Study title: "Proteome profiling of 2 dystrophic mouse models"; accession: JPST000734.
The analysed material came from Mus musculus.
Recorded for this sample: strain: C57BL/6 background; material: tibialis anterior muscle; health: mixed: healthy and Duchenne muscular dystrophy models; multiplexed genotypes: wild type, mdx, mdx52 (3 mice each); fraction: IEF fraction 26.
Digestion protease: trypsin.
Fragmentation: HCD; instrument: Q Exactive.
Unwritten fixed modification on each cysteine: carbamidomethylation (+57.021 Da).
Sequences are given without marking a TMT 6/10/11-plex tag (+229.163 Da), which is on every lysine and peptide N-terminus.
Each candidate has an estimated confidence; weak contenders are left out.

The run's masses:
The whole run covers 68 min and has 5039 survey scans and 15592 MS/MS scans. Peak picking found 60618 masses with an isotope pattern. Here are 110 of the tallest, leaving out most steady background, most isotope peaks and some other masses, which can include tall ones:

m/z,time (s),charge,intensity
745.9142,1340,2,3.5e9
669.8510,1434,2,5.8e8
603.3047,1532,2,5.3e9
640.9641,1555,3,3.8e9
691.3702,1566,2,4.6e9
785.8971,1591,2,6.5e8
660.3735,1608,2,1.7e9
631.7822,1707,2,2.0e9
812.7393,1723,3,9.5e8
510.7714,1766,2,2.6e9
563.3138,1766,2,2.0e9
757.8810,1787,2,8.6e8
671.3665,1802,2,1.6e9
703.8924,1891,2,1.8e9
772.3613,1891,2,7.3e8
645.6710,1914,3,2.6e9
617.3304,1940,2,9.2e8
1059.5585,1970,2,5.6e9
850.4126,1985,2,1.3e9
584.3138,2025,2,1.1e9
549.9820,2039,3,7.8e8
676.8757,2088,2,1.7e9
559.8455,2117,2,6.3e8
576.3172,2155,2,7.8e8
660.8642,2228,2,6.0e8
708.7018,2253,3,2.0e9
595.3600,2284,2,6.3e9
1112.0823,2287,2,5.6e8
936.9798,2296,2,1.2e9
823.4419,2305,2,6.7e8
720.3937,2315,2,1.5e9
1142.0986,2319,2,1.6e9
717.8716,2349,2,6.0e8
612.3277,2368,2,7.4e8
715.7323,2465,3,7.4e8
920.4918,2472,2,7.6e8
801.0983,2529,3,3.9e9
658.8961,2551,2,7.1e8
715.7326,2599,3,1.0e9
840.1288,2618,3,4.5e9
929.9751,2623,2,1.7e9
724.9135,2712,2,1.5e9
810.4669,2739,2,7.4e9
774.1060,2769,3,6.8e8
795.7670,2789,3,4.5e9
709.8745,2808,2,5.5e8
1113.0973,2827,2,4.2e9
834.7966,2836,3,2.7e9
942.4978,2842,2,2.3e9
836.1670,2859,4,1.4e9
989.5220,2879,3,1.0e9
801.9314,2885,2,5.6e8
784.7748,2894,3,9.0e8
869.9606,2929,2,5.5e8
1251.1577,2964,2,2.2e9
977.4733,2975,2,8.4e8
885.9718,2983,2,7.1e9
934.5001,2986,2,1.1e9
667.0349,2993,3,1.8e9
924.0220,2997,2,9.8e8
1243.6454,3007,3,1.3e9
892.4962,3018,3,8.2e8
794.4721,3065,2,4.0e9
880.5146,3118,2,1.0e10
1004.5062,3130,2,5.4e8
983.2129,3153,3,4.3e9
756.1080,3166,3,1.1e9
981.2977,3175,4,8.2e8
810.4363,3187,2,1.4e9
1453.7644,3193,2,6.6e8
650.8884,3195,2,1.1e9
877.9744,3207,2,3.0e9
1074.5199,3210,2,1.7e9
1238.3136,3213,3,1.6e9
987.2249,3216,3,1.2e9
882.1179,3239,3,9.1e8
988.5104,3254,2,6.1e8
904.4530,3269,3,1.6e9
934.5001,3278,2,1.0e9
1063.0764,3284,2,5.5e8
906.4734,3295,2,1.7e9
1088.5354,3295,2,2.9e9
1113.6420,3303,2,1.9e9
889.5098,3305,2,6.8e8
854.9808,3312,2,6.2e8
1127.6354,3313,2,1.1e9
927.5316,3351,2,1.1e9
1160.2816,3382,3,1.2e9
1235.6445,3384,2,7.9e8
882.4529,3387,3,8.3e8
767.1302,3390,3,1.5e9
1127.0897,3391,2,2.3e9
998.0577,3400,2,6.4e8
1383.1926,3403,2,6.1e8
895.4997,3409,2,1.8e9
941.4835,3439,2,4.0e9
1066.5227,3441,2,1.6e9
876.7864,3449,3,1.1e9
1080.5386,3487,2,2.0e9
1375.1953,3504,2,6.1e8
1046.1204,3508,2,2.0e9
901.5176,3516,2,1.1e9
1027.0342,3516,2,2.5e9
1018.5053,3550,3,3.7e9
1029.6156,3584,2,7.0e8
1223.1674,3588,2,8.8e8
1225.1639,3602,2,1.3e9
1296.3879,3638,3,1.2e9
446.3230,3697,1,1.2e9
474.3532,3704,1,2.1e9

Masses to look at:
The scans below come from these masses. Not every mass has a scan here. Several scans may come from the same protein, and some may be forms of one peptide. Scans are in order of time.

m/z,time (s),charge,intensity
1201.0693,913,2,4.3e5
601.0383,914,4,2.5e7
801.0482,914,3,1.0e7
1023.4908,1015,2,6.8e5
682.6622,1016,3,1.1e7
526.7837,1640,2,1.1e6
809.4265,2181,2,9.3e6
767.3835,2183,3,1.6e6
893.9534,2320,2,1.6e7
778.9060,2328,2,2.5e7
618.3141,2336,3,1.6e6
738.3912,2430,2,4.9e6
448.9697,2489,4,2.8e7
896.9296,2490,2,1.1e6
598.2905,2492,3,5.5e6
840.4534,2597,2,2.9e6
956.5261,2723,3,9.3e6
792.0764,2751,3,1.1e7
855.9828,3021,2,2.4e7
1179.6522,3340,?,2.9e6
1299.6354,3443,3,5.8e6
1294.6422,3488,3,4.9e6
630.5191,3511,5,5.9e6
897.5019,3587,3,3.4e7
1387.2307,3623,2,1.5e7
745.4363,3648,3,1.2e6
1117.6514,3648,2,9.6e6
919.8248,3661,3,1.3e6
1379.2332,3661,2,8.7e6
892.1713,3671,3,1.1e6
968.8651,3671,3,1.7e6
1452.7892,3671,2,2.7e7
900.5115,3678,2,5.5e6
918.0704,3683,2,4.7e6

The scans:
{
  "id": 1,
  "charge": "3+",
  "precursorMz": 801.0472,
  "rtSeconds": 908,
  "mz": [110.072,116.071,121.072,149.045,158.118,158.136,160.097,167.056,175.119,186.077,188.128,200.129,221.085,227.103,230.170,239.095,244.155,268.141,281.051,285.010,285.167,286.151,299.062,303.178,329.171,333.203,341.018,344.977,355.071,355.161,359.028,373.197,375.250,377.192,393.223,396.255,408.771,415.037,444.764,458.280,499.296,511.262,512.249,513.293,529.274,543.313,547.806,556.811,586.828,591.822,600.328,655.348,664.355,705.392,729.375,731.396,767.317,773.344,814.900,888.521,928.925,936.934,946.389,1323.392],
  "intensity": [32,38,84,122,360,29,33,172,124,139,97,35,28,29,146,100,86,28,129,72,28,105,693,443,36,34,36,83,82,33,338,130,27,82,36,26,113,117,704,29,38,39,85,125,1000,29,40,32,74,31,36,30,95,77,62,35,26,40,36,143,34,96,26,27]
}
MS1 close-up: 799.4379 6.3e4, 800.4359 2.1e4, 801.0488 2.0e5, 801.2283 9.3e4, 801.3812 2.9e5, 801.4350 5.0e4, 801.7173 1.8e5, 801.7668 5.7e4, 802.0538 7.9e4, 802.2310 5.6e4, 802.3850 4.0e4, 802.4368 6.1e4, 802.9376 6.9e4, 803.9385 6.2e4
Top hit: KEGDHSSQEGDEDPEQR
ID confidence: 0.99
Not ruled out: none
Peak assignments: H immonium at 110.072 | y1 at 175.119 | PE internal at 227.103 | cleaved tag at 230.170 | y2-H2O at 285.167 | y2-NH3 at 286.151 | y2 at 303.178 | PEQ internal at 355.161 | b4^2 at 444.764 | y4-H2O at 511.262 | y4-NH3 at 512.249 | b5^2 at 513.293 | y4 at 529.274 | b6-H2O^2 at 547.806 | b6^2 at 556.811 | b7^2 at 600.328 | b8-H2O^2 at 655.348 | b8^2 at 664.355 | y6 at 773.344 | b11^2 at 814.900 | b4 at 888.521 | b13^2 at 936.934

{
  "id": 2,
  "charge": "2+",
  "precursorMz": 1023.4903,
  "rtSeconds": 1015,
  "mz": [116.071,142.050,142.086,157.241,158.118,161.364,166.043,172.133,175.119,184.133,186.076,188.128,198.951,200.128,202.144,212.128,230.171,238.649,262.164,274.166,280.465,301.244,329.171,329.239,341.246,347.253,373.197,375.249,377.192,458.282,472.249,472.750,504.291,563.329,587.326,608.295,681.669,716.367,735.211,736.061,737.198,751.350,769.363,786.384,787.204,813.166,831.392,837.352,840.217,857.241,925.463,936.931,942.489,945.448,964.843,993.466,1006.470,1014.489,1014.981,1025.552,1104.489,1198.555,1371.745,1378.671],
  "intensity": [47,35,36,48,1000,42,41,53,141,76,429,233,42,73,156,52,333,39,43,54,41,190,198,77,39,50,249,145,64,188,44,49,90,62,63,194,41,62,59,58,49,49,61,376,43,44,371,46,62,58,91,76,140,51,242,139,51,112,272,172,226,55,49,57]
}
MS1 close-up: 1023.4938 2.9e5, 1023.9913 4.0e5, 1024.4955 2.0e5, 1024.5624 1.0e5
Top hit: VEEEDTGDRPGASGAGNR
ID confidence: 0.90
Not ruled out: none
Peak assignments: y1 at 175.119 | cleaved tag at 230.171 | a1 at 301.244 | b1 at 329.239 | b2 at 458.282 | b3 at 587.326 | y13^2 at 608.295 | b4 at 716.367 | y9-NH3 at 769.363 | y9 at 786.384 | b5 at 831.392 | y10-NH3 at 925.463 | y10 at 942.489 | precursor-H2O^2 at 1014.489 | precursor-NH3^2 at 1014.981 | b8 at 1104.489 | y13-NH3 at 1198.555

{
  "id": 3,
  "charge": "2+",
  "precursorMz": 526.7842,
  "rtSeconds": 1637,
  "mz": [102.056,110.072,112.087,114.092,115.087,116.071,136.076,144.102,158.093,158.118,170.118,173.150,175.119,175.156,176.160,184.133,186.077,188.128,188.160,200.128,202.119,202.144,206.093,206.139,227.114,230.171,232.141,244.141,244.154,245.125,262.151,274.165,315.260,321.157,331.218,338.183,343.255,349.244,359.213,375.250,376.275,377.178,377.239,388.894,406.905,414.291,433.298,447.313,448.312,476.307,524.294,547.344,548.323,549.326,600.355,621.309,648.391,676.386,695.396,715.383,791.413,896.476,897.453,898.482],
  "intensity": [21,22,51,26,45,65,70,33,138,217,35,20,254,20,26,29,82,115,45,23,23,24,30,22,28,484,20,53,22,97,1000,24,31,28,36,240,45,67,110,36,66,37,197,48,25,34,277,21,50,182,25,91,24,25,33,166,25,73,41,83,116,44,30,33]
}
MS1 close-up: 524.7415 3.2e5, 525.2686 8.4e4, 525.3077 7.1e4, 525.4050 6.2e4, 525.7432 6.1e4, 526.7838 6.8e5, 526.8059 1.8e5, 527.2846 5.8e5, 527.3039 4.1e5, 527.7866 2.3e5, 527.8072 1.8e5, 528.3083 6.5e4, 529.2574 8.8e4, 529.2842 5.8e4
Top hit: FVAEN(+0.98)SR
ID confidence: 0.80
Not ruled out: FAVEDSR, 0.20
Peak assignments (top candidate): E immonium at 102.056 | R-NH3 immonium at 112.087 | y1-NH3 at 158.093 | y1 at 175.119 | cleaved tag at 230.171 | y2-H2O at 244.141 | y2-NH3 at 245.125 | y2 at 262.151 | a1 at 349.244 | y3 at 377.178 | b1 at 377.239 | a2 at 448.312 | b2 at 476.307 | b3 at 547.344 | a4 at 648.391 | b4 at 676.386 | b5 at 791.413

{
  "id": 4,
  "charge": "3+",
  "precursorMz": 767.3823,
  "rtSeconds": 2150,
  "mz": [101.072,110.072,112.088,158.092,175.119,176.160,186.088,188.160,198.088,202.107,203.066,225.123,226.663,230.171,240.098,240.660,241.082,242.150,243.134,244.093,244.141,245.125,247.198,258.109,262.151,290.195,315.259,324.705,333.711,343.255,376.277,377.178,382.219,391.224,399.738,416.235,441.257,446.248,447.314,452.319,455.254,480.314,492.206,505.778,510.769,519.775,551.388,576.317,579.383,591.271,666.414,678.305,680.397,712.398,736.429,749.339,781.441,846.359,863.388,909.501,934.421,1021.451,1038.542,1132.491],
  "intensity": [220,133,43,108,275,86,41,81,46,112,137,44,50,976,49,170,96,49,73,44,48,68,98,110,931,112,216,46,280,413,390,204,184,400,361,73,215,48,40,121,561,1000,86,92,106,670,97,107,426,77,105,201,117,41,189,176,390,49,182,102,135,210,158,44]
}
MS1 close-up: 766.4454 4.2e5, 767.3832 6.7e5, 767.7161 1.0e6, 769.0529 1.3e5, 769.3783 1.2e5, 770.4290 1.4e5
Top hit: IHVSDQELQSANASVDDSR
ID confidence: 0.99
Not ruled out: none
Peak assignments: Q immonium at 101.072 | H immonium at 110.072 | R-NH3 immonium at 112.088 | y1-NH3 at 158.092 | y1 at 175.119 | AN internal at 186.088 | SD internal at 203.066 | EL-H2O internal at 225.123 | cleaved tag at 230.171 | QE-H2O internal at 240.098 | b2^2 at 240.660 | LQ internal at 242.150 | EL internal at 243.134 | DQ internal at 244.093 | y2-H2O at 244.141 | y2-NH3 at 245.125 | QE internal at 258.109 | y2 at 262.151 | b3^2 at 290.195 | a1 at 315.259 | b4-H2O^2 at 324.705 | b4^2 at 333.711 | b1 at 343.255 | y3 at 377.178 | b5-H2O^2 at 382.219 | b5^2 at 391.224 | b6-H2O^2 at 446.248 | a2 at 452.319 | b6^2 at 455.254 | b2 at 480.314 | y4 at 492.206 | b7-H2O^2 at 510.769 | b7^2 at 519.775 | a3 at 551.388 | b8^2 at 576.317 | b3 at 579.383 | y5 at 591.271 | b4 at 666.414 | y6 at 678.305 | y7 at 749.339 | b5 at 781.441 | y8-NH3 at 846.359 | y8 at 863.388 | b6 at 909.501 | y9 at 934.421 | y10 at 1021.451 | b7 at 1038.542 | y11-NH3 at 1132.491

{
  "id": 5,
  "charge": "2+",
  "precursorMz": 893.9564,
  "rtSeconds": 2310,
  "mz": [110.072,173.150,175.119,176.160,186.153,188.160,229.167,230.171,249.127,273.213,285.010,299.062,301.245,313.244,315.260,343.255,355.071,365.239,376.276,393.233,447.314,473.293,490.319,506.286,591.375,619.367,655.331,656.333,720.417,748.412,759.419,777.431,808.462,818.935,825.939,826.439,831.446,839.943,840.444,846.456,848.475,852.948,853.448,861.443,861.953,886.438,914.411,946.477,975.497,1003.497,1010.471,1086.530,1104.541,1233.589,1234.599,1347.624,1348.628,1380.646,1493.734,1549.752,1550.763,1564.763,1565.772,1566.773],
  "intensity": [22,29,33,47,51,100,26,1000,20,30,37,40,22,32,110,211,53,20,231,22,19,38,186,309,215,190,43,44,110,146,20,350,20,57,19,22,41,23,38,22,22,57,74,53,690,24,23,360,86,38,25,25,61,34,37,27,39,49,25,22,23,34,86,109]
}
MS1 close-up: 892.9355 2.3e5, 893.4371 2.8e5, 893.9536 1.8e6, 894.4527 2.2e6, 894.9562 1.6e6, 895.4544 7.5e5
Top hit: LM(+31.99)IEM(+15.99)DGTENK
ID confidence: 0.90
Not ruled out: none
Peak assignments: cleaved tag at 230.171 | a1 at 315.260 | b1 at 343.255 | y1 at 376.276 | y2-NH3 at 473.293 | y2 at 490.319 | b2 at 506.286 | a3 at 591.375 | b3 at 619.367 | a4 at 720.417 | b4 at 748.412 | y5-H2O at 759.419 | y5 at 777.431 | b5-CH4SO at 831.446 | precursor-CH4SO^2 at 861.953 | b6-CH4SO at 946.477 | y7-CH4SO at 975.497 | b7-CH4SO at 1003.497 | b6 at 1010.471 | y8-CH4SO at 1104.541 | b9-CH4SO at 1233.589 | b9-CH4SO isotope at 1234.599 | b10-CH4SO at 1347.624 | b10-CH4SO isotope at 1348.628 | y10-CH4SO at 1380.646

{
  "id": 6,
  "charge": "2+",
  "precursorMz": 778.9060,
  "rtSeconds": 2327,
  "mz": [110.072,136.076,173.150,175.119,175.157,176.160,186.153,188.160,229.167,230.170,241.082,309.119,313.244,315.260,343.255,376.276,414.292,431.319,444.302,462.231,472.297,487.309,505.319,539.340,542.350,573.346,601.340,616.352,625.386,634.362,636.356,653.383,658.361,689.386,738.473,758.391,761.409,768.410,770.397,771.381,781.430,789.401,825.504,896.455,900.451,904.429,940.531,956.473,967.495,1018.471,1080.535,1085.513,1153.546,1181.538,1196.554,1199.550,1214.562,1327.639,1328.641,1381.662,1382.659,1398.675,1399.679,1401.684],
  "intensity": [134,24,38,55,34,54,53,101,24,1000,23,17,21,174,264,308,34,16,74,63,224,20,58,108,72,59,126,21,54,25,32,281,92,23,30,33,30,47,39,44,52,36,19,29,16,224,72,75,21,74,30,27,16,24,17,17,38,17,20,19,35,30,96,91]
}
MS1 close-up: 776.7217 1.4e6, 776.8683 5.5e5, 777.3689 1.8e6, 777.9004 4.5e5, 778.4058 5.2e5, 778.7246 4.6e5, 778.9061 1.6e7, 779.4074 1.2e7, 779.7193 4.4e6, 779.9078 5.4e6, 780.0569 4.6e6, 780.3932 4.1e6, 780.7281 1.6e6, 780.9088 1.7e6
Top hit: LEEGMDNYK
ID confidence: 0.99
Not ruled out: none
Peak assignments: Y immonium at 136.076 | cleaved tag at 230.170 | a1 at 315.260 | b1 at 343.255 | y1 at 376.276 | a2 at 444.302 | b2 at 472.297 | y2 at 539.340 | a3 at 573.346 | b3 at 601.340 | y3-NH3 at 636.356 | y3 at 653.383 | b4 at 658.361 | a5 at 761.409 | y4 at 768.410 | precursor-NH3^2 at 770.397 | b5 at 789.401 | b6 at 904.429 | y6 at 956.473 | b7 at 1018.471 | y7 at 1085.513 | a8 at 1153.546 | b8 at 1181.538 | y8-H2O at 1196.554 | y8 at 1214.562

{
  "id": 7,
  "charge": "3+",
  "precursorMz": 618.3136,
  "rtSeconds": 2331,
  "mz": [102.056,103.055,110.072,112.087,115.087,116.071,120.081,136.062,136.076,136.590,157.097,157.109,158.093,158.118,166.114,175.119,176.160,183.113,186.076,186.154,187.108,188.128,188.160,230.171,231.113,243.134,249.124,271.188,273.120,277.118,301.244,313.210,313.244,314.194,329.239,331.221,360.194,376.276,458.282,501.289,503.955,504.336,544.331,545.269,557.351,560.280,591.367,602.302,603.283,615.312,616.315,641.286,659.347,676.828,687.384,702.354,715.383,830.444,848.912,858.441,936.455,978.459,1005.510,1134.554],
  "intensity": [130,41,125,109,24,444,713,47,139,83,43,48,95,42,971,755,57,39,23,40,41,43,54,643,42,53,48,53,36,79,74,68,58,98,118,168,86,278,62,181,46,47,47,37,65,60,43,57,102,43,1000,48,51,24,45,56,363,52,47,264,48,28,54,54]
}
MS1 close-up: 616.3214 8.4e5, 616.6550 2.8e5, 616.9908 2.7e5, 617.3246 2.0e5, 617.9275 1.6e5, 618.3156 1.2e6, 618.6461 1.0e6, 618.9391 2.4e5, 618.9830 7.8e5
Top hit: VGDDVE(+14.02)FEVSSDRR
ID confidence: 0.90
Not ruled out: none
Peak assignments: E immonium at 102.056 | R-NH3 immonium at 112.087 | F immonium at 120.081 | y1-H2O at 157.109 | y1-NH3 at 158.093 | y2^2 at 166.114 | y1 at 175.119 | VS internal at 187.108 | cleaved tag at 230.171 | VE(+14.02) internal at 243.134 | FE-CO internal at 249.124 | FE internal at 277.118 | a1 at 301.244 | y2-H2O at 313.210 | y2-NH3 at 314.194 | b1 at 329.239 | y2 at 331.221 | y6^2 at 360.194 | b3 at 501.289 | y5-H2O at 602.302 | y5-NH3 at 603.283 | b4 at 616.315 | y11^2 at 676.828 | a5 at 687.384 | y6-NH3 at 702.354 | b5 at 715.383 | a6 at 830.444 | b6 at 858.441 | y8-NH3 at 978.459 | b7 at 1005.510 | b8 at 1134.554

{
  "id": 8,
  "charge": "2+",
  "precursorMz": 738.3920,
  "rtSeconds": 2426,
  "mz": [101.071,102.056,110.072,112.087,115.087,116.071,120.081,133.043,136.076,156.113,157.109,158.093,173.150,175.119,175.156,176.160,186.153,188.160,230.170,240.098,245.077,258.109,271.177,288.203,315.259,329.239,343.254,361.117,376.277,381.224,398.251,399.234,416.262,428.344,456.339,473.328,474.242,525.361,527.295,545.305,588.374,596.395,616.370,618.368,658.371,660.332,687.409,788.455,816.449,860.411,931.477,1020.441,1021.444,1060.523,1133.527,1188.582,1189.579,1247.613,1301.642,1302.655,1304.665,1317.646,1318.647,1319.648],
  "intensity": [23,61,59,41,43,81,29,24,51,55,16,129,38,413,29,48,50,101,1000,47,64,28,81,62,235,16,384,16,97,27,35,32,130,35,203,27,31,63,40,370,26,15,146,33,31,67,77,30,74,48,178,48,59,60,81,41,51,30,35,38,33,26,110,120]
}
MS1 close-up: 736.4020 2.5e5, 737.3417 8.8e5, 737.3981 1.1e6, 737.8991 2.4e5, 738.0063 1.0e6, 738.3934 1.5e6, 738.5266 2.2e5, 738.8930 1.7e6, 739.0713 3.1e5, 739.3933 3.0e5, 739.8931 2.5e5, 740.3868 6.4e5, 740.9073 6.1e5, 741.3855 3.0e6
Top hit: LLCAEDEQIR
ID confidence: 0.99
Not ruled out: none
Peak assignments: Q immonium at 101.071 | E immonium at 102.056 | R-NH3 immonium at 112.087 | C(cam) immonium at 133.043 | y1-H2O at 157.109 | y1-NH3 at 158.093 | y1 at 175.119 | cleaved tag at 230.170 | EQ-H2O internal at 240.098 | ED internal at 245.077 | EQ internal at 258.109 | y2-NH3 at 271.177 | y2 at 288.203 | a1 at 315.259 | b1 at 343.254 | CAE internal at 361.117 | y3-H2O at 398.251 | y3-NH3 at 399.234 | y3 at 416.262 | a2 at 428.344 | b2 at 456.339 | y4-H2O at 527.295 | y4 at 545.305 | a3 at 588.374 | b3 at 616.370 | y5 at 660.332 | b4 at 687.409 | a5 at 788.455 | b5 at 816.449 | y7 at 860.411 | b6 at 931.477 | y8 at 1020.441 | y8 isotope at 1021.444 | b7 at 1060.523 | y9 at 1133.527 | b8 at 1188.582 | b8 isotope at 1189.579

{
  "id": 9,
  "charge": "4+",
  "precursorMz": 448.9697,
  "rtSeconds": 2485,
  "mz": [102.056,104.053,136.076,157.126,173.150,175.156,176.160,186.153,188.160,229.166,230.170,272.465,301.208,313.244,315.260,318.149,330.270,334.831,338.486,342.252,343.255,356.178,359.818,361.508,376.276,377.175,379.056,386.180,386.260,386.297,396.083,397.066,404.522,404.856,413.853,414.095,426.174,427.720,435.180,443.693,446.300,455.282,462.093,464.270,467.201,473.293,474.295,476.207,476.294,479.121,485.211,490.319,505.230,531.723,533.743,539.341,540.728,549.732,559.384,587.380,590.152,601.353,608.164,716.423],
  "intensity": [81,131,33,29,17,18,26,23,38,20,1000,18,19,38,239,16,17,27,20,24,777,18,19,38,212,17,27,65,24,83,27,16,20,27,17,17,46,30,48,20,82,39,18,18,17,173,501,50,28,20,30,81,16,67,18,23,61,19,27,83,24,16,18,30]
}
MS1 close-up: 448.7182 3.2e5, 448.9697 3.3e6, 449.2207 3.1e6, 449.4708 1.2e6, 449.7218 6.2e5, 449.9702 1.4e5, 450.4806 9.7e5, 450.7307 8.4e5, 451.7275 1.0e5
Relative to scan 5, the neutral mass is about 5.95 Da heavier. Shared peaks include that scan's b1, y1 and y2.
Top hit: LMIEM(+15.99)DGTENK and a calcium ion in place of two protons (+37.947 Da), position not fixed by the fragments
ID confidence: 0.90
Not ruled out: none
Peak assignments: E immonium at 102.056 | M immonium at 104.053 | cleaved tag at 230.170 | a1 at 315.260 | b1 at 343.255 | y1 at 376.276 | a2 at 446.300 | y2-NH3 at 473.293 | b2 at 474.295 | y2 at 490.319 | a3 at 559.384 | b3 at 587.380 | b4 at 716.423

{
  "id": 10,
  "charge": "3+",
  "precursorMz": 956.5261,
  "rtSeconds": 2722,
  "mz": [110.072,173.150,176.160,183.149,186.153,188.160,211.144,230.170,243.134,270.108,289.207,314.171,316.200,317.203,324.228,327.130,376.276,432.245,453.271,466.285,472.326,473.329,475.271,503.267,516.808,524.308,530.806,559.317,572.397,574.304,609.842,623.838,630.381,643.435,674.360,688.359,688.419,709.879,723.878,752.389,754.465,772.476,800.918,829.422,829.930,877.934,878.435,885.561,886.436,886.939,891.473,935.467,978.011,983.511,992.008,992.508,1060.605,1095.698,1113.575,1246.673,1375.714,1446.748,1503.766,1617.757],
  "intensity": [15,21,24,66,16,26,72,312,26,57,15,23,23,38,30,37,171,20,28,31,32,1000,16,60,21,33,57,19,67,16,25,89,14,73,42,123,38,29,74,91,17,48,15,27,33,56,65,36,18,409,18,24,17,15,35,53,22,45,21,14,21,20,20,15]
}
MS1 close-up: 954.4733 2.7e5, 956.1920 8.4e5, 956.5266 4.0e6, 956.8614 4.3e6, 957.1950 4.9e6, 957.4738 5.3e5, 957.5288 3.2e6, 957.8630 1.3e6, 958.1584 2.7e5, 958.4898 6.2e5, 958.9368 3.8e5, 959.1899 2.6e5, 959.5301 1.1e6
Top hit: SGEAKEGEEAGPGDPLLEAVPK
ID confidence: 0.99
Not ruled out: none
Peak assignments: PL-CO internal at 183.149 | PL internal at 211.144 | cleaved tag at 230.170 | LE internal at 243.134 | PGD internal at 270.108 | a1 at 289.207 | LEA internal at 314.171 | b1 at 317.203 | PLL internal at 324.228 | GPGD internal at 327.130 | y1 at 376.276 | PLLE internal at 453.271 | b5^2 at 466.285 | y2 at 473.329 | a3 at 475.271 | b3 at 503.267 | PLLEA internal at 524.308 | b6^2 at 530.806 | b7^2 at 559.317 | y3 at 572.397 | b4 at 574.304 | b8^2 at 623.838 | y4 at 643.435 | b9^2 at 688.359 | b10^2 at 723.878 | b11^2 at 752.389 | y5-H2O at 754.465 | y5 at 772.476 | b12^2 at 800.918 | b13^2 at 829.422 | b13^2 isotope at 829.930 | b14-H2O^2 at 877.934 | b14-H2O^2 isotope at 878.435 | y6 at 885.561 | b14^2 at 886.939 | b15^2 at 935.467 | b16^2 at 992.008 | b16^2 isotope at 992.508 | b6 at 1060.605 | y8 at 1095.698 | b8 at 1246.673 | b9 at 1375.714 | b10 at 1446.748 | b11 at 1503.766

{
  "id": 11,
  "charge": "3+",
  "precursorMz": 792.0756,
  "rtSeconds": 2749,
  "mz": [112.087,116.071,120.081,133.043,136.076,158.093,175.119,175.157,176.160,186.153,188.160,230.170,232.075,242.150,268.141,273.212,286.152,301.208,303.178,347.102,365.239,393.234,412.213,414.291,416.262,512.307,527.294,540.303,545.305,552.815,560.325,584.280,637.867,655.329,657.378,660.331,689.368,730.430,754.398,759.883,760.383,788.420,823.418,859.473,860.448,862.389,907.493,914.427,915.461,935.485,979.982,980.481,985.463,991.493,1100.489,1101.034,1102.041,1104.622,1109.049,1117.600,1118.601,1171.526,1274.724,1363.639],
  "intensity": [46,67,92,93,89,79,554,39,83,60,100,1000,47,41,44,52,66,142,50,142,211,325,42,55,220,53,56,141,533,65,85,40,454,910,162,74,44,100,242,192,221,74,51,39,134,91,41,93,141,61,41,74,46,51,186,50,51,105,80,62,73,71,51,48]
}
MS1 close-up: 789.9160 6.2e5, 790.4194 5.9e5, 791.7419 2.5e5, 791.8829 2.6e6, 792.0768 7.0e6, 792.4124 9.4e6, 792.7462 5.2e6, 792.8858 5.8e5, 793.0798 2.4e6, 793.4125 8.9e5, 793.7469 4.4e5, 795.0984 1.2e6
Top hit: YFDVCADAVSKDELQR
ID confidence: 0.99
Not ruled out: none
Peak assignments: R-NH3 immonium at 112.087 | F immonium at 120.081 | C(cam) immonium at 133.043 | Y immonium at 136.076 | y1-NH3 at 158.093 | y1 at 175.119 | cleaved tag at 230.170 | CA internal at 232.075 | LQ internal at 242.150 | y2-NH3 at 286.152 | y2 at 303.178 | CAD internal at 347.102 | a1 at 365.239 | b1 at 393.234 | y3 at 416.262 | a2 at 512.307 | y4-H2O at 527.294 | b2 at 540.303 | y4 at 545.305 | y7^2 at 552.815 | SKD internal at 560.325 | y9^2 at 637.867 | b3 at 655.329 | y5 at 660.331 | SKDE internal at 689.368 | b4 at 754.398 | y13^2 at 860.448 | b5 at 914.427 | b12^2 at 915.461 | b13^2 at 979.982 | b13^2 isotope at 980.481 | b6 at 985.463 | y15^2 at 991.493 | b7 at 1100.489 | y7 at 1104.622 | b8 at 1171.526 | y9 at 1274.724

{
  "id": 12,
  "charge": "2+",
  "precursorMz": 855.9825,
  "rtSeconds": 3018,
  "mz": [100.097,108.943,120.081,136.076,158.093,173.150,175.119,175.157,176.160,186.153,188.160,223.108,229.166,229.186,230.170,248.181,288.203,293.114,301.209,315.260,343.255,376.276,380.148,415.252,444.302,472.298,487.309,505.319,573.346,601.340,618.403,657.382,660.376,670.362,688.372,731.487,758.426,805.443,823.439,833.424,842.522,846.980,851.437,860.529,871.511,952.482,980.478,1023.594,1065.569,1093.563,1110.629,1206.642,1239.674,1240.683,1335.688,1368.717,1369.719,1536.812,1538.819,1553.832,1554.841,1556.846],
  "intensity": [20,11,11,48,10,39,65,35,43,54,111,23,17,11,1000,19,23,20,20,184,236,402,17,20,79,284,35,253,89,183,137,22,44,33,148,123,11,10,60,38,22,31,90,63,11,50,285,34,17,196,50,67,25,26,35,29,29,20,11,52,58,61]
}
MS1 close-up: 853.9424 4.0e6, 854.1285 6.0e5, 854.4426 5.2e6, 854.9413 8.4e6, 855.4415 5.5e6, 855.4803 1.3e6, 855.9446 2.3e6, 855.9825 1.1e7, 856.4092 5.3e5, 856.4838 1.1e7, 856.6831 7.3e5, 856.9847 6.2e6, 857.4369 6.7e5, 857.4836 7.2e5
Top hit: LEESYELIEK
ID confidence: 0.99
Not ruled out: none
Peak assignments: Y immonium at 136.076 | cleaved tag at 230.170 | YE internal at 293.114 | a1 at 315.260 | b1 at 343.255 | y1 at 376.276 | ESY internal at 380.148 | a2 at 444.302 | b2 at 472.298 | y2-H2O at 487.309 | y2 at 505.319 | a3 at 573.346 | b3 at 601.340 | y3 at 618.403 | a4 at 660.376 | b4-H2O at 670.362 | b4 at 688.372 | y4 at 731.487 | a5 at 823.439 | b5-H2O at 833.424 | y5-H2O at 842.522 | precursor-H2O^2 at 846.980 | b5 at 851.437 | y5 at 860.529 | a6 at 952.482 | b6 at 980.478 | y6 at 1023.594 | a7 at 1065.569 | b7 at 1093.563 | y7 at 1110.629 | b8 at 1206.642 | y8 at 1239.674 | y8 isotope at 1240.683 | b9 at 1335.688 | y9 at 1368.717 | y9 isotope at 1369.719
Likely interfering peptide: AGGIETIANEFSDR/2 at m/z 854.94, with y1 at 175.119 | b3 at 415.252 | b5 at 657.382 | b6 at 758.426 | b7 at 871.511

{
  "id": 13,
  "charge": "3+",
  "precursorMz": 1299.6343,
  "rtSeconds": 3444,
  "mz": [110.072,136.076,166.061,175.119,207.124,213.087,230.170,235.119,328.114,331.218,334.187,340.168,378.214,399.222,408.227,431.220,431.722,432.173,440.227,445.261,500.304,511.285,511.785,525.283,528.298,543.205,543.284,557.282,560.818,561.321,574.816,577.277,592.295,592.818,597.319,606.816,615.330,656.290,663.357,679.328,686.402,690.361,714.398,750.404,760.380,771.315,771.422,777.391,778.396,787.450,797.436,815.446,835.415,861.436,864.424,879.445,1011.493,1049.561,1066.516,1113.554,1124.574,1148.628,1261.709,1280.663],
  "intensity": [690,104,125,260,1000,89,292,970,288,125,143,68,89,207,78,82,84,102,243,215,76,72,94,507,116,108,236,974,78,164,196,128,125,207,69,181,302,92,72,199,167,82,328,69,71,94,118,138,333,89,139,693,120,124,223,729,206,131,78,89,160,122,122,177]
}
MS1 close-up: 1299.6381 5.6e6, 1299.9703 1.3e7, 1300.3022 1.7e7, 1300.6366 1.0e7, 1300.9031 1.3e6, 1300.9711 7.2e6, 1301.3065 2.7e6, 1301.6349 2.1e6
Top hit: TGGM(+15.99)SVTPHVLPDDSQLDTYEQGVLFSSLCLER
ID confidence: 0.99
Not ruled out: none
Peak assignments: H immonium at 110.072 | Y immonium at 136.076 | y1 at 175.119 | cleaved tag at 230.170 | PDD internal at 328.114 | b1 at 331.218 | PHV internal at 334.187 | b3 at 445.261 | b4-CH4SO at 528.298 | PDDSQ internal at 543.205 | b9^2 at 557.282 | y4 at 577.277 | b4 at 592.295 | b10^2 at 606.816 | b5-CH4SO at 615.330 | PDDSQL internal at 656.290 | b11^2 at 663.357 | b5 at 679.328 | y5 at 690.361 | b6-CH4SO at 714.398 | a6 at 750.404 | b6-H2O at 760.380 | y6 at 777.391 | b6 at 778.396 | b7-CH4SO at 815.446 | b7-H2O at 861.436 | y7 at 864.424 | b7 at 879.445 | y8 at 1011.493 | b9-CH4SO at 1049.561 | b9 at 1113.554 | y9 at 1124.574 | b10-CH4SO at 1148.628 | b11-CH4SO at 1261.709 | y11 at 1280.663

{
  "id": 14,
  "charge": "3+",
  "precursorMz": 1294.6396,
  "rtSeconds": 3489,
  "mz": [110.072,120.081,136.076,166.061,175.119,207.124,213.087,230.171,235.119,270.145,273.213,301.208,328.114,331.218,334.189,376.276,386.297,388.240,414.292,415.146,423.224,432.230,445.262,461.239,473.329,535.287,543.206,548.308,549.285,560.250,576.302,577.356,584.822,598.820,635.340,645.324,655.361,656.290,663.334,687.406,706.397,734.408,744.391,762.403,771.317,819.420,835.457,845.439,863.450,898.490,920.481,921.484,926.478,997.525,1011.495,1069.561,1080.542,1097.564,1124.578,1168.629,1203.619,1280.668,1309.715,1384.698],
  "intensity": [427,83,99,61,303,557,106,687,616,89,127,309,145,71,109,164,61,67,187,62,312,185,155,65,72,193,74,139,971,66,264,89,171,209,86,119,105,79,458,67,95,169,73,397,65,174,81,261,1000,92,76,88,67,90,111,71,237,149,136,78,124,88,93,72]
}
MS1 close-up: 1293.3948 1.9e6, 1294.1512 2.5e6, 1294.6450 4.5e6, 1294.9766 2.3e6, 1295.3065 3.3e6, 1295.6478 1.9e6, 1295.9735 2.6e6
Top hit: TGGMSVTPHVLPDDSQLDTYEQGVLFSSLCLER isolated at M+1
ID confidence: 0.90
Not ruled out: none
Peak assignments: H immonium at 110.072 | F immonium at 120.081 | Y immonium at 136.076 | y1 at 175.119 | PH-CO internal at 207.124 | PD internal at 213.087 | cleaved tag at 230.171 | PH internal at 235.119 | PDD internal at 328.114 | b1 at 331.218 | PHV internal at 334.189 | b2 at 388.240 | PDDS internal at 415.146 | b3 at 445.262 | PDDSQ internal at 543.206 | a4 at 548.308 | b9^2 at 549.285 | y4-NH3 at 560.250 | b4 at 576.302 | b10^2 at 598.820 | a5 at 635.340 | b5-H2O at 645.324 | b11^2 at 655.361 | PDDSQL internal at 656.290 | b5 at 663.334 | a6 at 734.408 | b6-H2O at 744.391 | b6 at 762.403 | a7 at 835.457 | b7-H2O at 845.439 | b7 at 863.450 | y8 at 1011.495 | a9 at 1069.561 | b9 at 1097.564 | y9 at 1124.578 | y11 at 1280.668 | b11 at 1309.715

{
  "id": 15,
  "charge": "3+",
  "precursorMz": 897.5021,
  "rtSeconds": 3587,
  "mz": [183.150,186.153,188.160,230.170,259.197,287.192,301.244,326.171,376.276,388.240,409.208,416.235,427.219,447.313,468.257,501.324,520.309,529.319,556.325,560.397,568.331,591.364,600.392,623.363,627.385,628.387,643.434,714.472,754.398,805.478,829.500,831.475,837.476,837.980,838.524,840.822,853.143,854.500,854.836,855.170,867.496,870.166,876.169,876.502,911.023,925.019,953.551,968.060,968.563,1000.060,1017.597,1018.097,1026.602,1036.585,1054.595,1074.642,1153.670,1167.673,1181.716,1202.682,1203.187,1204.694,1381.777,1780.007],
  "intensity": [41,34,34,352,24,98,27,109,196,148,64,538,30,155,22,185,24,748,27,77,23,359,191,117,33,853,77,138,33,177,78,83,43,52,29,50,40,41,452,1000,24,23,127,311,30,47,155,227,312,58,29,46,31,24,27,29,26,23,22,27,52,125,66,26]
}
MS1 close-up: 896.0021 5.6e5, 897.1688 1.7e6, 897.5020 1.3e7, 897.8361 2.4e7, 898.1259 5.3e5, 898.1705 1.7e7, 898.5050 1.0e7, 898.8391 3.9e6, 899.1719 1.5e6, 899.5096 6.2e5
Top hit: GELVPLDTVLDM(+15.99)LRDAM(+15.99)LAK
ID confidence: 0.99
Not ruled out: none
Peak assignments: cleaved tag at 230.170 | a1 at 259.197 | b1 at 287.192 | PLD internal at 326.171 | y1 at 376.276 | a2 at 388.240 | b2 at 416.235 | PLDT internal at 427.219 | y2 at 447.313 | a3 at 501.324 | b3 at 529.319 | y3 at 560.397 | a4 at 600.392 | b4 at 628.387 | y4-CH4SO at 643.434 | y5-CH4SO at 714.472 | y6-CH4SO at 829.500 | b6 at 838.524 | precursor-CH4SO^3 at 876.169 | precursor-CH4SO^3 isotope at 876.502 | b7 at 953.551 | a8 at 1026.602 | b8-H2O at 1036.585 | b8 at 1054.595 | b9 at 1153.670 | b11 at 1381.777

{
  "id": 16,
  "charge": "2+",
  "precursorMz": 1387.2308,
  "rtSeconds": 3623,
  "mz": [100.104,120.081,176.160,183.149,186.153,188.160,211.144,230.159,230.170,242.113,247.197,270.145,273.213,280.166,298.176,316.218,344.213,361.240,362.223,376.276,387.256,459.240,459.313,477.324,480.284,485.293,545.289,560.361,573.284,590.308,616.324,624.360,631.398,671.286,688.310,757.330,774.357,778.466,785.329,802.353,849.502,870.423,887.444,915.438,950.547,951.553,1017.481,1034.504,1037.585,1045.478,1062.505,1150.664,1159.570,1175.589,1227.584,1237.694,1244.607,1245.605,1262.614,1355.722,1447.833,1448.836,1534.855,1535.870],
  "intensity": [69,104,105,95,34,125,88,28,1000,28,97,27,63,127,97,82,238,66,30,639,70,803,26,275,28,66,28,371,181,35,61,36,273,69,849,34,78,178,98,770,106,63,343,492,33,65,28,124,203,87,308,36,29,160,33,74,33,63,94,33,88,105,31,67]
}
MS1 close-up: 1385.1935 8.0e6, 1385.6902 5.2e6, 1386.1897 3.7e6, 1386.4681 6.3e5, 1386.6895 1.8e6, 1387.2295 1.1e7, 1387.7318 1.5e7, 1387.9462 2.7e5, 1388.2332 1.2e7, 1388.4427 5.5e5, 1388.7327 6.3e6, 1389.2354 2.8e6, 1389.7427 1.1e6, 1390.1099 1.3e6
Top hit: NDNDNIFLSPLSISTAFAM(+15.99)TK
ID confidence: 0.99
Not ruled out: none
Peak assignments: F immonium at 120.081 | PL-CO internal at 183.149 | PL internal at 211.144 | cleaved tag at 230.170 | LSP-H2O internal at 280.166 | LSP internal at 298.176 | a1 at 316.218 | b1 at 344.213 | y1 at 376.276 | b2 at 459.240 | y2-H2O at 459.313 | y2 at 477.324 | a3 at 545.289 | y3-CH4SO at 560.361 | b3 at 573.284 | y3 at 624.360 | y4-CH4SO at 631.398 | b4-NH3 at 671.286 | b4 at 688.310 | a5 at 774.357 | y5-CH4SO at 778.466 | b5-NH3 at 785.329 | b5 at 802.353 | y6-CH4SO at 849.502 | a6 at 887.444 | b6 at 915.438 | y7-CH4SO at 950.547 | y8-CH4SO at 1037.585 | b7-NH3 at 1045.478 | b7 at 1062.505 | y9-CH4SO at 1150.664 | b8 at 1175.589 | y10-CH4SO at 1237.694 | b9-H2O at 1244.607 | b9-NH3 at 1245.605 | b9 at 1262.614 | y12-CH4SO at 1447.833 | y12-CH4SO isotope at 1448.836

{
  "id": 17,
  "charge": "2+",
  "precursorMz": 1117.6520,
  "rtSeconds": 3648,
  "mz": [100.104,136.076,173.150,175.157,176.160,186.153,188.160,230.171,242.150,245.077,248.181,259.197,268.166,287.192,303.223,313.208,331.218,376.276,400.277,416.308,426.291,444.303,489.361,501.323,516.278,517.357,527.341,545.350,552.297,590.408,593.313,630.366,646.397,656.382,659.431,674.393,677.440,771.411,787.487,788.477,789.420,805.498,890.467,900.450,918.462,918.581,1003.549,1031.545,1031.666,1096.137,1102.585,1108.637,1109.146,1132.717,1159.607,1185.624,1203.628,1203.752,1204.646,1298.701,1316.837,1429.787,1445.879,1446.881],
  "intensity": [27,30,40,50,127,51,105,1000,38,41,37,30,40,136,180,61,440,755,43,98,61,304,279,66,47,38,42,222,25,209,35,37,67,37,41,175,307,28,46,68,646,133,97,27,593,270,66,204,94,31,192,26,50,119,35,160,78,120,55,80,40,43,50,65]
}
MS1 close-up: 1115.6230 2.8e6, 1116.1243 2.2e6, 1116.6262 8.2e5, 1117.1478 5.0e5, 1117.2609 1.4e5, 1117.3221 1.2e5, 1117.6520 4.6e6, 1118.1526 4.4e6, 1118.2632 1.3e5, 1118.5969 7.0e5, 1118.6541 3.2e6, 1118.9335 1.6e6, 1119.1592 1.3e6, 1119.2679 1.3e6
Top hit: TLTEDEIATILQSTLK
ID confidence: 0.99
Not ruled out: none
Peak assignments: cleaved tag at 230.171 | LQ internal at 242.150 | ED internal at 245.077 | a1 at 303.223 | b1 at 331.218 | y1 at 376.276 | a2 at 416.308 | b2-H2O at 426.291 | b2 at 444.303 | y2 at 489.361 | a3 at 517.357 | b3-H2O at 527.341 | b3 at 545.350 | y3 at 590.408 | a4 at 646.397 | b4-H2O at 656.382 | y4-H2O at 659.431 | b4 at 674.393 | y4 at 677.440 | b5-H2O at 771.411 | y5-H2O at 787.487 | y5-NH3 at 788.477 | b5 at 789.420 | y5 at 805.498 | a6 at 890.467 | b6-H2O at 900.450 | b6 at 918.462 | y6 at 918.581 | a7 at 1003.549 | b7 at 1031.545 | y7 at 1031.666 | b8 at 1102.585 | precursor-H2O^2 at 1108.637 | precursor-NH3^2 at 1109.146 | y8 at 1132.717 | b9-H2O at 1185.624 | b9 at 1203.628 | y9 at 1203.752 | b10-H2O at 1298.701 | y10 at 1316.837 | b11 at 1429.787 | y11 at 1445.879 | y11 isotope at 1446.881

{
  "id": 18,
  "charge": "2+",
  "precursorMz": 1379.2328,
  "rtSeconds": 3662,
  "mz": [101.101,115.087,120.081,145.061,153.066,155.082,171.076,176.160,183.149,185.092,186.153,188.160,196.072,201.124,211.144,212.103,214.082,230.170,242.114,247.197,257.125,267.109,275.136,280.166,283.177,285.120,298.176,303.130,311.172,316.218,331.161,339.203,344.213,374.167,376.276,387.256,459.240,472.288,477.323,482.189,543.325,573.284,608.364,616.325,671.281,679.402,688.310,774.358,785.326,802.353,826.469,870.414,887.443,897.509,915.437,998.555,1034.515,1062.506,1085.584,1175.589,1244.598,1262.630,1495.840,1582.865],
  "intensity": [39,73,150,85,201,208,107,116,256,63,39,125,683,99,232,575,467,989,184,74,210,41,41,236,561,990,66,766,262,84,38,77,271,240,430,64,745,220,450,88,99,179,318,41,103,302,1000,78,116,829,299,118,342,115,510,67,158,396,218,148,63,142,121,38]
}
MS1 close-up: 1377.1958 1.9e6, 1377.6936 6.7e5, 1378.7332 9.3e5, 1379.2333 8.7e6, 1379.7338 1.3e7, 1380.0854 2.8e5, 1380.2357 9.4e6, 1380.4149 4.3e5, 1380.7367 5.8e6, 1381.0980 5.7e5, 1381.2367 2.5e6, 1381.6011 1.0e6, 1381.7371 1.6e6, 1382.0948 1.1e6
Compared with scan 16, this peptide measures about 16.00 Da lighter. The peaks in common include that scan's b4, b5, b6, b7, b8, b9, y1 and y2. Moved by the same mass: scan 16's y3 to 608.364.
Top hit: NDNDNIFLSPLSISTAFAMTK
ID confidence: 0.99
Not ruled out: none
Peak assignments: F immonium at 120.081 | PL-CO internal at 183.149 | SP internal at 185.092 | LS internal at 201.124 | PL internal at 211.144 | cleaved tag at 230.170 | LSP-H2O internal at 280.166 | LSP internal at 298.176 | a1 at 316.218 | b1 at 344.213 | y1 at 376.276 | b2 at 459.240 | y2 at 477.323 | b3 at 573.284 | y3 at 608.364 | b4-NH3 at 671.281 | y4 at 679.402 | b4 at 688.310 | a5 at 774.358 | b5-NH3 at 785.326 | b5 at 802.353 | y5 at 826.469 | a6 at 887.443 | y6 at 897.509 | b6 at 915.437 | y7 at 998.555 | a7 at 1034.515 | b7 at 1062.506 | y8 at 1085.584 | b8 at 1175.589 | b9 at 1262.630 | y12 at 1495.840 | y13 at 1582.865

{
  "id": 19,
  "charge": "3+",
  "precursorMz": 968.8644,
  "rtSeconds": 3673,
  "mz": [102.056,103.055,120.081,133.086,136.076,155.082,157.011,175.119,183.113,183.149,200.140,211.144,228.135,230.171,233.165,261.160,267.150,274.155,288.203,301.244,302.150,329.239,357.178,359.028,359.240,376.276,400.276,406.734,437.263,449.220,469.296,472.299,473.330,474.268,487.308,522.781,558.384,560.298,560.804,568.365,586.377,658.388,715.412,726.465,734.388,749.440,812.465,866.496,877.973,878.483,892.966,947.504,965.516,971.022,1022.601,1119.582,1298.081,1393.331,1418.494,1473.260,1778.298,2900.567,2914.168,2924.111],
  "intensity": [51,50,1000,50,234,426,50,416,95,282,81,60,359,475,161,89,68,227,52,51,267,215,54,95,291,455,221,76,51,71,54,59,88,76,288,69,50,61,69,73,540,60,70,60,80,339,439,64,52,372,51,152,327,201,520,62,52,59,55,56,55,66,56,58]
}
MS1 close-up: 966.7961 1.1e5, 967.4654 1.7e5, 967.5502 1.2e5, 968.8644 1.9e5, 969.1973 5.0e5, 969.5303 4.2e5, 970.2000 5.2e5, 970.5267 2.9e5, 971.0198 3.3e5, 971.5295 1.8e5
Top hit: VASVYESPGFFLNLEPIPGALDALR
ID confidence: 0.99
Not ruled out: none
Peak assignments: E immonium at 102.056 | F immonium at 120.081 | Y immonium at 136.076 | PG internal at 155.082 | y1 at 175.119 | PI-CO internal at 183.149 | LN-CO internal at 200.140 | PI internal at 211.144 | LN internal at 228.135 | cleaved tag at 230.171 | FL-CO internal at 233.165 | FL internal at 261.160 | y2 at 288.203 | a1 at 301.244 | PGF internal at 302.150 | b1 at 329.239 | NLE internal at 357.178 | y3 at 359.240 | b2 at 400.276 | y8^2 at 406.734 | PGFF internal at 449.220 | b3-H2O at 469.296 | y4 at 474.268 | b3 at 487.308 | a4 at 558.384 | b4-H2O at 568.365 | b4 at 586.377 | y6 at 658.388 | y7 at 715.412 | b5 at 749.440 | y8 at 812.465 | b6 at 878.483 | b7-H2O at 947.504 | b7 at 965.516 | y10 at 1022.601 | b9 at 1119.582

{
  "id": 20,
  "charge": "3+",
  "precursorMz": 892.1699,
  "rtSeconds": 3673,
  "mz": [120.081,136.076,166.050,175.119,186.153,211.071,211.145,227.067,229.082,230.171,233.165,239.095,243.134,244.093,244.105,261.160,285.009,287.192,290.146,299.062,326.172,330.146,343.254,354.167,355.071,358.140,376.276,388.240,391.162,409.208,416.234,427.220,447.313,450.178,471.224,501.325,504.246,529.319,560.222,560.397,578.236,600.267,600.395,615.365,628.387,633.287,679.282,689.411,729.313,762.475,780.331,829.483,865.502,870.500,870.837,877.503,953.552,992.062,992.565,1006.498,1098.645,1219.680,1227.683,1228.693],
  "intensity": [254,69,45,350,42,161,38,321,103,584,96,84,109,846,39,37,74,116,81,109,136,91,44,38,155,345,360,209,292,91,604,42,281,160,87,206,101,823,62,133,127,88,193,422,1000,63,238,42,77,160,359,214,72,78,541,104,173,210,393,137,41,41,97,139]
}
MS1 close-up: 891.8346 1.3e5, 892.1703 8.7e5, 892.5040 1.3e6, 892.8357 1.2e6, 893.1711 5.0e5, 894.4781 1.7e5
Against scan 15, this peptide measures about 16.00 Da lighter. The peaks in common include scan 15's b1, b2, b3, b4, b7, y1, y2 and y3.
Top hit: GELVPLDTVLDM(+15.99)LRDAMLAK
ID confidence: 0.98
Not ruled out: none
Peak assignments: cleaved tag at 230.171 | b1 at 287.192 | PLD internal at 326.172 | y1 at 376.276 | a2 at 388.240 | b2 at 416.234 | PLDT internal at 427.220 | y2 at 447.313 | a3 at 501.325 | b3 at 529.319 | y3 at 560.397 | a4 at 600.395 | b4 at 628.387 | y5 at 762.475 | precursor-CH4SO^3 at 870.837 | y6 at 877.503 | b7 at 953.552

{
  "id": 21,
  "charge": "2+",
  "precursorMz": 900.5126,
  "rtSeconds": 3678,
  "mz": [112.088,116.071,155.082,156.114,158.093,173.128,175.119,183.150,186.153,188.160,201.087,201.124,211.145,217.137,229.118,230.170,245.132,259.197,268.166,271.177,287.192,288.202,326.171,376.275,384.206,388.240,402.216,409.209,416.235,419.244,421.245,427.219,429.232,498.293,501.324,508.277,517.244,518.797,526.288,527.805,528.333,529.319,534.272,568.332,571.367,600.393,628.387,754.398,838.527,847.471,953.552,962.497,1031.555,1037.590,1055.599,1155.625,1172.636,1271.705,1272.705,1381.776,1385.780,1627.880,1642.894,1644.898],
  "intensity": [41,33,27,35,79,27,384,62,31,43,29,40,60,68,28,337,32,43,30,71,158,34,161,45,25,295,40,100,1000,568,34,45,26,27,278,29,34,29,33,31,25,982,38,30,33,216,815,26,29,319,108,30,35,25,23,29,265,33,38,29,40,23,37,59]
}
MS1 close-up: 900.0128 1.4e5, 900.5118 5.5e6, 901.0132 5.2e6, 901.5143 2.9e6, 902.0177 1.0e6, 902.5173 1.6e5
Compared with scan 20, the neutral mass is about 874.48 Da lighter. Recurring here: scan 20's b1, b2, b3, b4 and b7.
Top hit: GELVPLDTVLDMLR
ID confidence: 0.99
Not ruled out: none
Peak assignments: R-NH3 immonium at 112.088 | y1-NH3 at 158.093 | TV-CO internal at 173.128 | y1 at 175.119 | PL-CO internal at 183.150 | TV internal at 201.124 | PL internal at 211.145 | ML-CO internal at 217.137 | LD internal at 229.118 | cleaved tag at 230.170 | ML internal at 245.132 | a1 at 259.197 | y2-NH3 at 271.177 | b1 at 287.192 | y2 at 288.202 | PLD internal at 326.171 | a2 at 388.240 | y3-NH3 at 402.216 | b2 at 416.235 | y3 at 419.244 | PLDT internal at 427.219 | LDTV internal at 429.232 | a3 at 501.324 | y4-NH3 at 517.244 | PLDTV internal at 526.288 | b3 at 529.319 | y4 at 534.272 | a4 at 600.393 | b4 at 628.387 | b6 at 838.527 | y7 at 847.471 | b7 at 953.552 | y8 at 962.497 | y10 at 1172.636 | y11 at 1271.705 | y11 isotope at 1272.705 | b11 at 1381.776

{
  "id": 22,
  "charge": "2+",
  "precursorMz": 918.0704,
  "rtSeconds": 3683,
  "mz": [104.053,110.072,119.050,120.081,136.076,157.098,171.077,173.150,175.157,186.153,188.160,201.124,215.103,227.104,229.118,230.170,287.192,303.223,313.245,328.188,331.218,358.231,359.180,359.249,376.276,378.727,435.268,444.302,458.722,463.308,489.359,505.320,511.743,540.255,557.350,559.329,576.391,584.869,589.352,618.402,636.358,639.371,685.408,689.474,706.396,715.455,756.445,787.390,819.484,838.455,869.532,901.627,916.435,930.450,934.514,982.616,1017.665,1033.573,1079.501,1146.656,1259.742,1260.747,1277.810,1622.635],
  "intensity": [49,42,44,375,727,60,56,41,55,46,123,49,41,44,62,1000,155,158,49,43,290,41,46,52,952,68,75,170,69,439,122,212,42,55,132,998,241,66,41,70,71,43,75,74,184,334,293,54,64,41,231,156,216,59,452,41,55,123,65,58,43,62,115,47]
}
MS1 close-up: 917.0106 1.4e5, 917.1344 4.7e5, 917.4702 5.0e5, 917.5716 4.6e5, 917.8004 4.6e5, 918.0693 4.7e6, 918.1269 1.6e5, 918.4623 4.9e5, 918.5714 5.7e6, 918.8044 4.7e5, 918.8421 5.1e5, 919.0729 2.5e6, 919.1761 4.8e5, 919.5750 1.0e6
Top hit: TLDFIDVLLLSK
ID confidence: 0.99
Not ruled out: none
Peak assignments: F immonium at 120.081 | LS internal at 201.124 | DV internal at 215.103 | LD internal at 229.118 | cleaved tag at 230.170 | a1 at 303.223 | IDV internal at 328.188 | b1 at 331.218 | y1-NH3 at 359.249 | y1 at 376.276 | b2 at 444.302 | y2 at 463.308 | b3 at 559.329 | y3 at 576.391 | y4 at 689.474 | b4 at 706.396 | b5 at 819.484 | y6 at 901.627 | b6 at 934.514 | b7 at 1033.573 | b8 at 1146.656 | b9 at 1259.742 | b9 isotope at 1260.747

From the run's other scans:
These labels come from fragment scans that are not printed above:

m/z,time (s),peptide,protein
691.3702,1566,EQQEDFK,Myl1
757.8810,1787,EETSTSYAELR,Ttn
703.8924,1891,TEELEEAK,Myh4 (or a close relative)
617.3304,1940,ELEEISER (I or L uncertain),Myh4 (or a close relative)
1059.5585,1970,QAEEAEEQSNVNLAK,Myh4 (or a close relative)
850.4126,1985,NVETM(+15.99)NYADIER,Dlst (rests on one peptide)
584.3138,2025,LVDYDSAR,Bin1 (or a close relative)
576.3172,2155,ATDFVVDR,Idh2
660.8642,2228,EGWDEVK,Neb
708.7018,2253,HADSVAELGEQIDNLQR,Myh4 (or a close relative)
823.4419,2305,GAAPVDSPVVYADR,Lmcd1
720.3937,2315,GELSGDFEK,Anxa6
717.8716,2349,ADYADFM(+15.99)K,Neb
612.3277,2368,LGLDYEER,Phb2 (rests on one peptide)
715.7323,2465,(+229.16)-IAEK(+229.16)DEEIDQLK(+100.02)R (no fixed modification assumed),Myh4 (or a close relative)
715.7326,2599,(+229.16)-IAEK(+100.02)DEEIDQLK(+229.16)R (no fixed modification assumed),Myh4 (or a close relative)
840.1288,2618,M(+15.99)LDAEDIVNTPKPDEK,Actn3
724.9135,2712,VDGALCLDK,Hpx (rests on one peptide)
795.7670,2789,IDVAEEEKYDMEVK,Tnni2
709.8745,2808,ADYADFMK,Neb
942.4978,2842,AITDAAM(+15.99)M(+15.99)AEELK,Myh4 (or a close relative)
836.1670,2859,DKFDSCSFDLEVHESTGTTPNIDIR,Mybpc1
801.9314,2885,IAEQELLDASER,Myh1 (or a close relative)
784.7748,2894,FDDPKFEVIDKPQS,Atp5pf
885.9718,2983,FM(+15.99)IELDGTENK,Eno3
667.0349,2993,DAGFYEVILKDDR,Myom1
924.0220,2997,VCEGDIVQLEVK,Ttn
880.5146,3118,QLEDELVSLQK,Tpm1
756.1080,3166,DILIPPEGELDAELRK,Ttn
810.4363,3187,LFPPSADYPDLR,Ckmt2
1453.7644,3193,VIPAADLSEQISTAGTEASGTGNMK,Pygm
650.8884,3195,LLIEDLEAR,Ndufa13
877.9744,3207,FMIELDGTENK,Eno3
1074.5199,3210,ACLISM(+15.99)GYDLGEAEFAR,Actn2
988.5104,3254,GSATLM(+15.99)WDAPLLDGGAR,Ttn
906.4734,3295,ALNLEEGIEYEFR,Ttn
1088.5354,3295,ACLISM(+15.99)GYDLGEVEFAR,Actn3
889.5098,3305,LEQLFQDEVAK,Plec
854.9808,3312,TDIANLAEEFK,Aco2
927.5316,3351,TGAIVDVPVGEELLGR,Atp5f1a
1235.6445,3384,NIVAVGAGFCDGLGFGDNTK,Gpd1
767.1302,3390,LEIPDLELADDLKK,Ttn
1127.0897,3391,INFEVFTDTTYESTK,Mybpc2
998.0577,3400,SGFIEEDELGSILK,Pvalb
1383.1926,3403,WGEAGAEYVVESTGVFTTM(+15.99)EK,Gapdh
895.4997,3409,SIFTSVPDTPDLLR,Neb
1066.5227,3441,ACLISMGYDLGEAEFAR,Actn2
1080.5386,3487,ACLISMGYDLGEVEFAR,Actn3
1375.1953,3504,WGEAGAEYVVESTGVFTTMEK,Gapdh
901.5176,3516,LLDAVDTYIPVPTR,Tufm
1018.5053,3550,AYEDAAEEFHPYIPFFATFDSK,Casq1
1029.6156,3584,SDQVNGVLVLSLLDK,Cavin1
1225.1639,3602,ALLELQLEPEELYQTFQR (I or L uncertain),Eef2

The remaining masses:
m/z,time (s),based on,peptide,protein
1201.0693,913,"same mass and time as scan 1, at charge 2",KEGDHSSQEGDEDPEQR,Hrc
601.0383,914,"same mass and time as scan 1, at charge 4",KEGDHSSQEGDEDPEQR,Hrc
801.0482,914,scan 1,KEGDHSSQEGDEDPEQR,Hrc
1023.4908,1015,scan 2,VEEEDTGDRPGASGAGNR,Ehbp1l1
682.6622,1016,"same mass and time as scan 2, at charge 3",VEEEDTGDRPGASGAGNR,Ehbp1l1
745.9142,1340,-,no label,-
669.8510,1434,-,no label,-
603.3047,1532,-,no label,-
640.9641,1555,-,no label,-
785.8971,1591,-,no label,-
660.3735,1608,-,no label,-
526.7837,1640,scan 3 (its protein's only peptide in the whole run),FVAEN(+0.98)SR (uncertain),"QNG1, if the peptide is right (rests on one peptide)"
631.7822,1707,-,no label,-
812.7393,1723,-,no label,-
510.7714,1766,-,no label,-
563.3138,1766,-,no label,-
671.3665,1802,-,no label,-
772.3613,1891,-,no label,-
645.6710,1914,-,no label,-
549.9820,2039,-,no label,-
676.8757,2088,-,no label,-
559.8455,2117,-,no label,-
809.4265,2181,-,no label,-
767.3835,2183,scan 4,IHVSDQELQSANASVDDSR,Uba1
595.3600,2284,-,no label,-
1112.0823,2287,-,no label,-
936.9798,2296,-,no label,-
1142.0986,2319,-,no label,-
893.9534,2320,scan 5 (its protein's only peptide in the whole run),LM(+31.99)IEM(+15.99)DGTENK,Eno1 (rests on one peptide)
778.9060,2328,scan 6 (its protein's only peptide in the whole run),LEEGMDNYK,Gsto1 (rests on one peptide)
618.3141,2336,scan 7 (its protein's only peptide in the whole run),VGDDVE(+14.02)FEVSSDRR,Csde1 (rests on one peptide)
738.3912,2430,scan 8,LLCAEDEQIR,Grb10
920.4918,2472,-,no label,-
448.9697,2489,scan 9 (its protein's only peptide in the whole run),LMIEM(+15.99)DGTENK + a calcium ion in place of two protons (+37.947 Da) (site open),Eno1 (rests on one peptide)
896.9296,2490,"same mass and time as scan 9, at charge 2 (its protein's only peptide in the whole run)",LMIEM(+15.99)DGTENK with a calcium ion in place of two protons (+37.947 Da) (unlocalised),Eno1 (rests on one peptide)
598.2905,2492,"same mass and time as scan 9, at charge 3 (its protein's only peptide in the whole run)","LMIEM(+15.99)DGTENK and a calcium ion in place of two protons (+37.947 Da), position not fixed by the fragments",Eno1 (rests on one peptide)
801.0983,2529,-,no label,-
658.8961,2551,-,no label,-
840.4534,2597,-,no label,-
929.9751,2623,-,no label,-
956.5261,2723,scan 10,SGEAKEGEEAGPGDPLLEAVPK,Cdc37
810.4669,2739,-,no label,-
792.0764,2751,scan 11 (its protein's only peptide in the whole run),YFDVCADAVSKDELQR,Cert1 (rests on one peptide)
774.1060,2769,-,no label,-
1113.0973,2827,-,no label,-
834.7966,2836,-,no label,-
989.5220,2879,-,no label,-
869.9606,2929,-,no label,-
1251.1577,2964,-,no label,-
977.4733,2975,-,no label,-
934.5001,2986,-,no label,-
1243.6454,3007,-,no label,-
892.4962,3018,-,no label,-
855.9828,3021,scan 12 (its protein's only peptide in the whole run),LEESYELIEK,Atp8a1 (rests on one peptide)
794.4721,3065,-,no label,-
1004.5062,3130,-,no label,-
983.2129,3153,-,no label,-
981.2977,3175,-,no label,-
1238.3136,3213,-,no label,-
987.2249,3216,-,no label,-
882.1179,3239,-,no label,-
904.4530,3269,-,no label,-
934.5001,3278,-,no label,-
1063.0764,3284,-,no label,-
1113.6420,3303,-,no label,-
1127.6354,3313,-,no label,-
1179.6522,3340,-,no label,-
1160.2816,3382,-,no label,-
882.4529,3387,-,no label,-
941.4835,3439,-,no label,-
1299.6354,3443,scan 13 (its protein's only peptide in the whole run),TGGM(+15.99)SVTPHVLPDDSQLDTYEQGVLFSSLCLER,Pitrm1 (rests on one peptide)
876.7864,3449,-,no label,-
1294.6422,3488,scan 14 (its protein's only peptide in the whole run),TGGMSVTPHVLPDDSQLDTYEQGVLFSSLCLER isolated at M+1,Pitrm1 (rests on one peptide)
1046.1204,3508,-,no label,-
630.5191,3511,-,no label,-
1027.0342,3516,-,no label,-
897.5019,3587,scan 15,GELVPLDTVLDM(+15.99)LRDAM(+15.99)LAK,Ak1
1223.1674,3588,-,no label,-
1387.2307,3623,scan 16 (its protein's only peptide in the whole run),NDNDNIFLSPLSISTAFAM(+15.99)TK,Serpinc1 (rests on one peptide)
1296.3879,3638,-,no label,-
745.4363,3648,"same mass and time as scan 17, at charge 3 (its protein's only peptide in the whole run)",TLTEDEIATILQSTLK,Stk4 (rests on one peptide)
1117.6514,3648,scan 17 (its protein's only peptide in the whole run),TLTEDEIATILQSTLK,Stk4 (rests on one peptide)
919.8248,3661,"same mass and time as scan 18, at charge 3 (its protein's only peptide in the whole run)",NDNDNIFLSPLSISTAFAMTK,Serpinc1 (rests on one peptide)
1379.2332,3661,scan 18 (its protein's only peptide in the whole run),NDNDNIFLSPLSISTAFAMTK,Serpinc1 (rests on one peptide)
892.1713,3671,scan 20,GELVPLDTVLDM(+15.99)LRDAMLAK,Ak1
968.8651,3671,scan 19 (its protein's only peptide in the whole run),VASVYESPGFFLNLEPIPGALDALR,Nt5c (rests on one peptide)
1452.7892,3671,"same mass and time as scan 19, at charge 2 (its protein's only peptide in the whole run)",VASVYESPGFFLNLEPIPGALDALR,Nt5c (rests on one peptide)
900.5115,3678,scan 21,GELVPLDTVLDMLR,Ak1
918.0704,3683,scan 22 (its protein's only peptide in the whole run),TLDFIDVLLLSK,Cyp4f3 (or a close relative) (rests on one peptide)
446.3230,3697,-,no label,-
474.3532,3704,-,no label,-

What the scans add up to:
- Scans 15, 20 and 21: 2 peptides of Adenylate kinase isoenzyme 1 (Ak1, Q9R0Y5). These scans cover residues 64-83 of its 194 residues.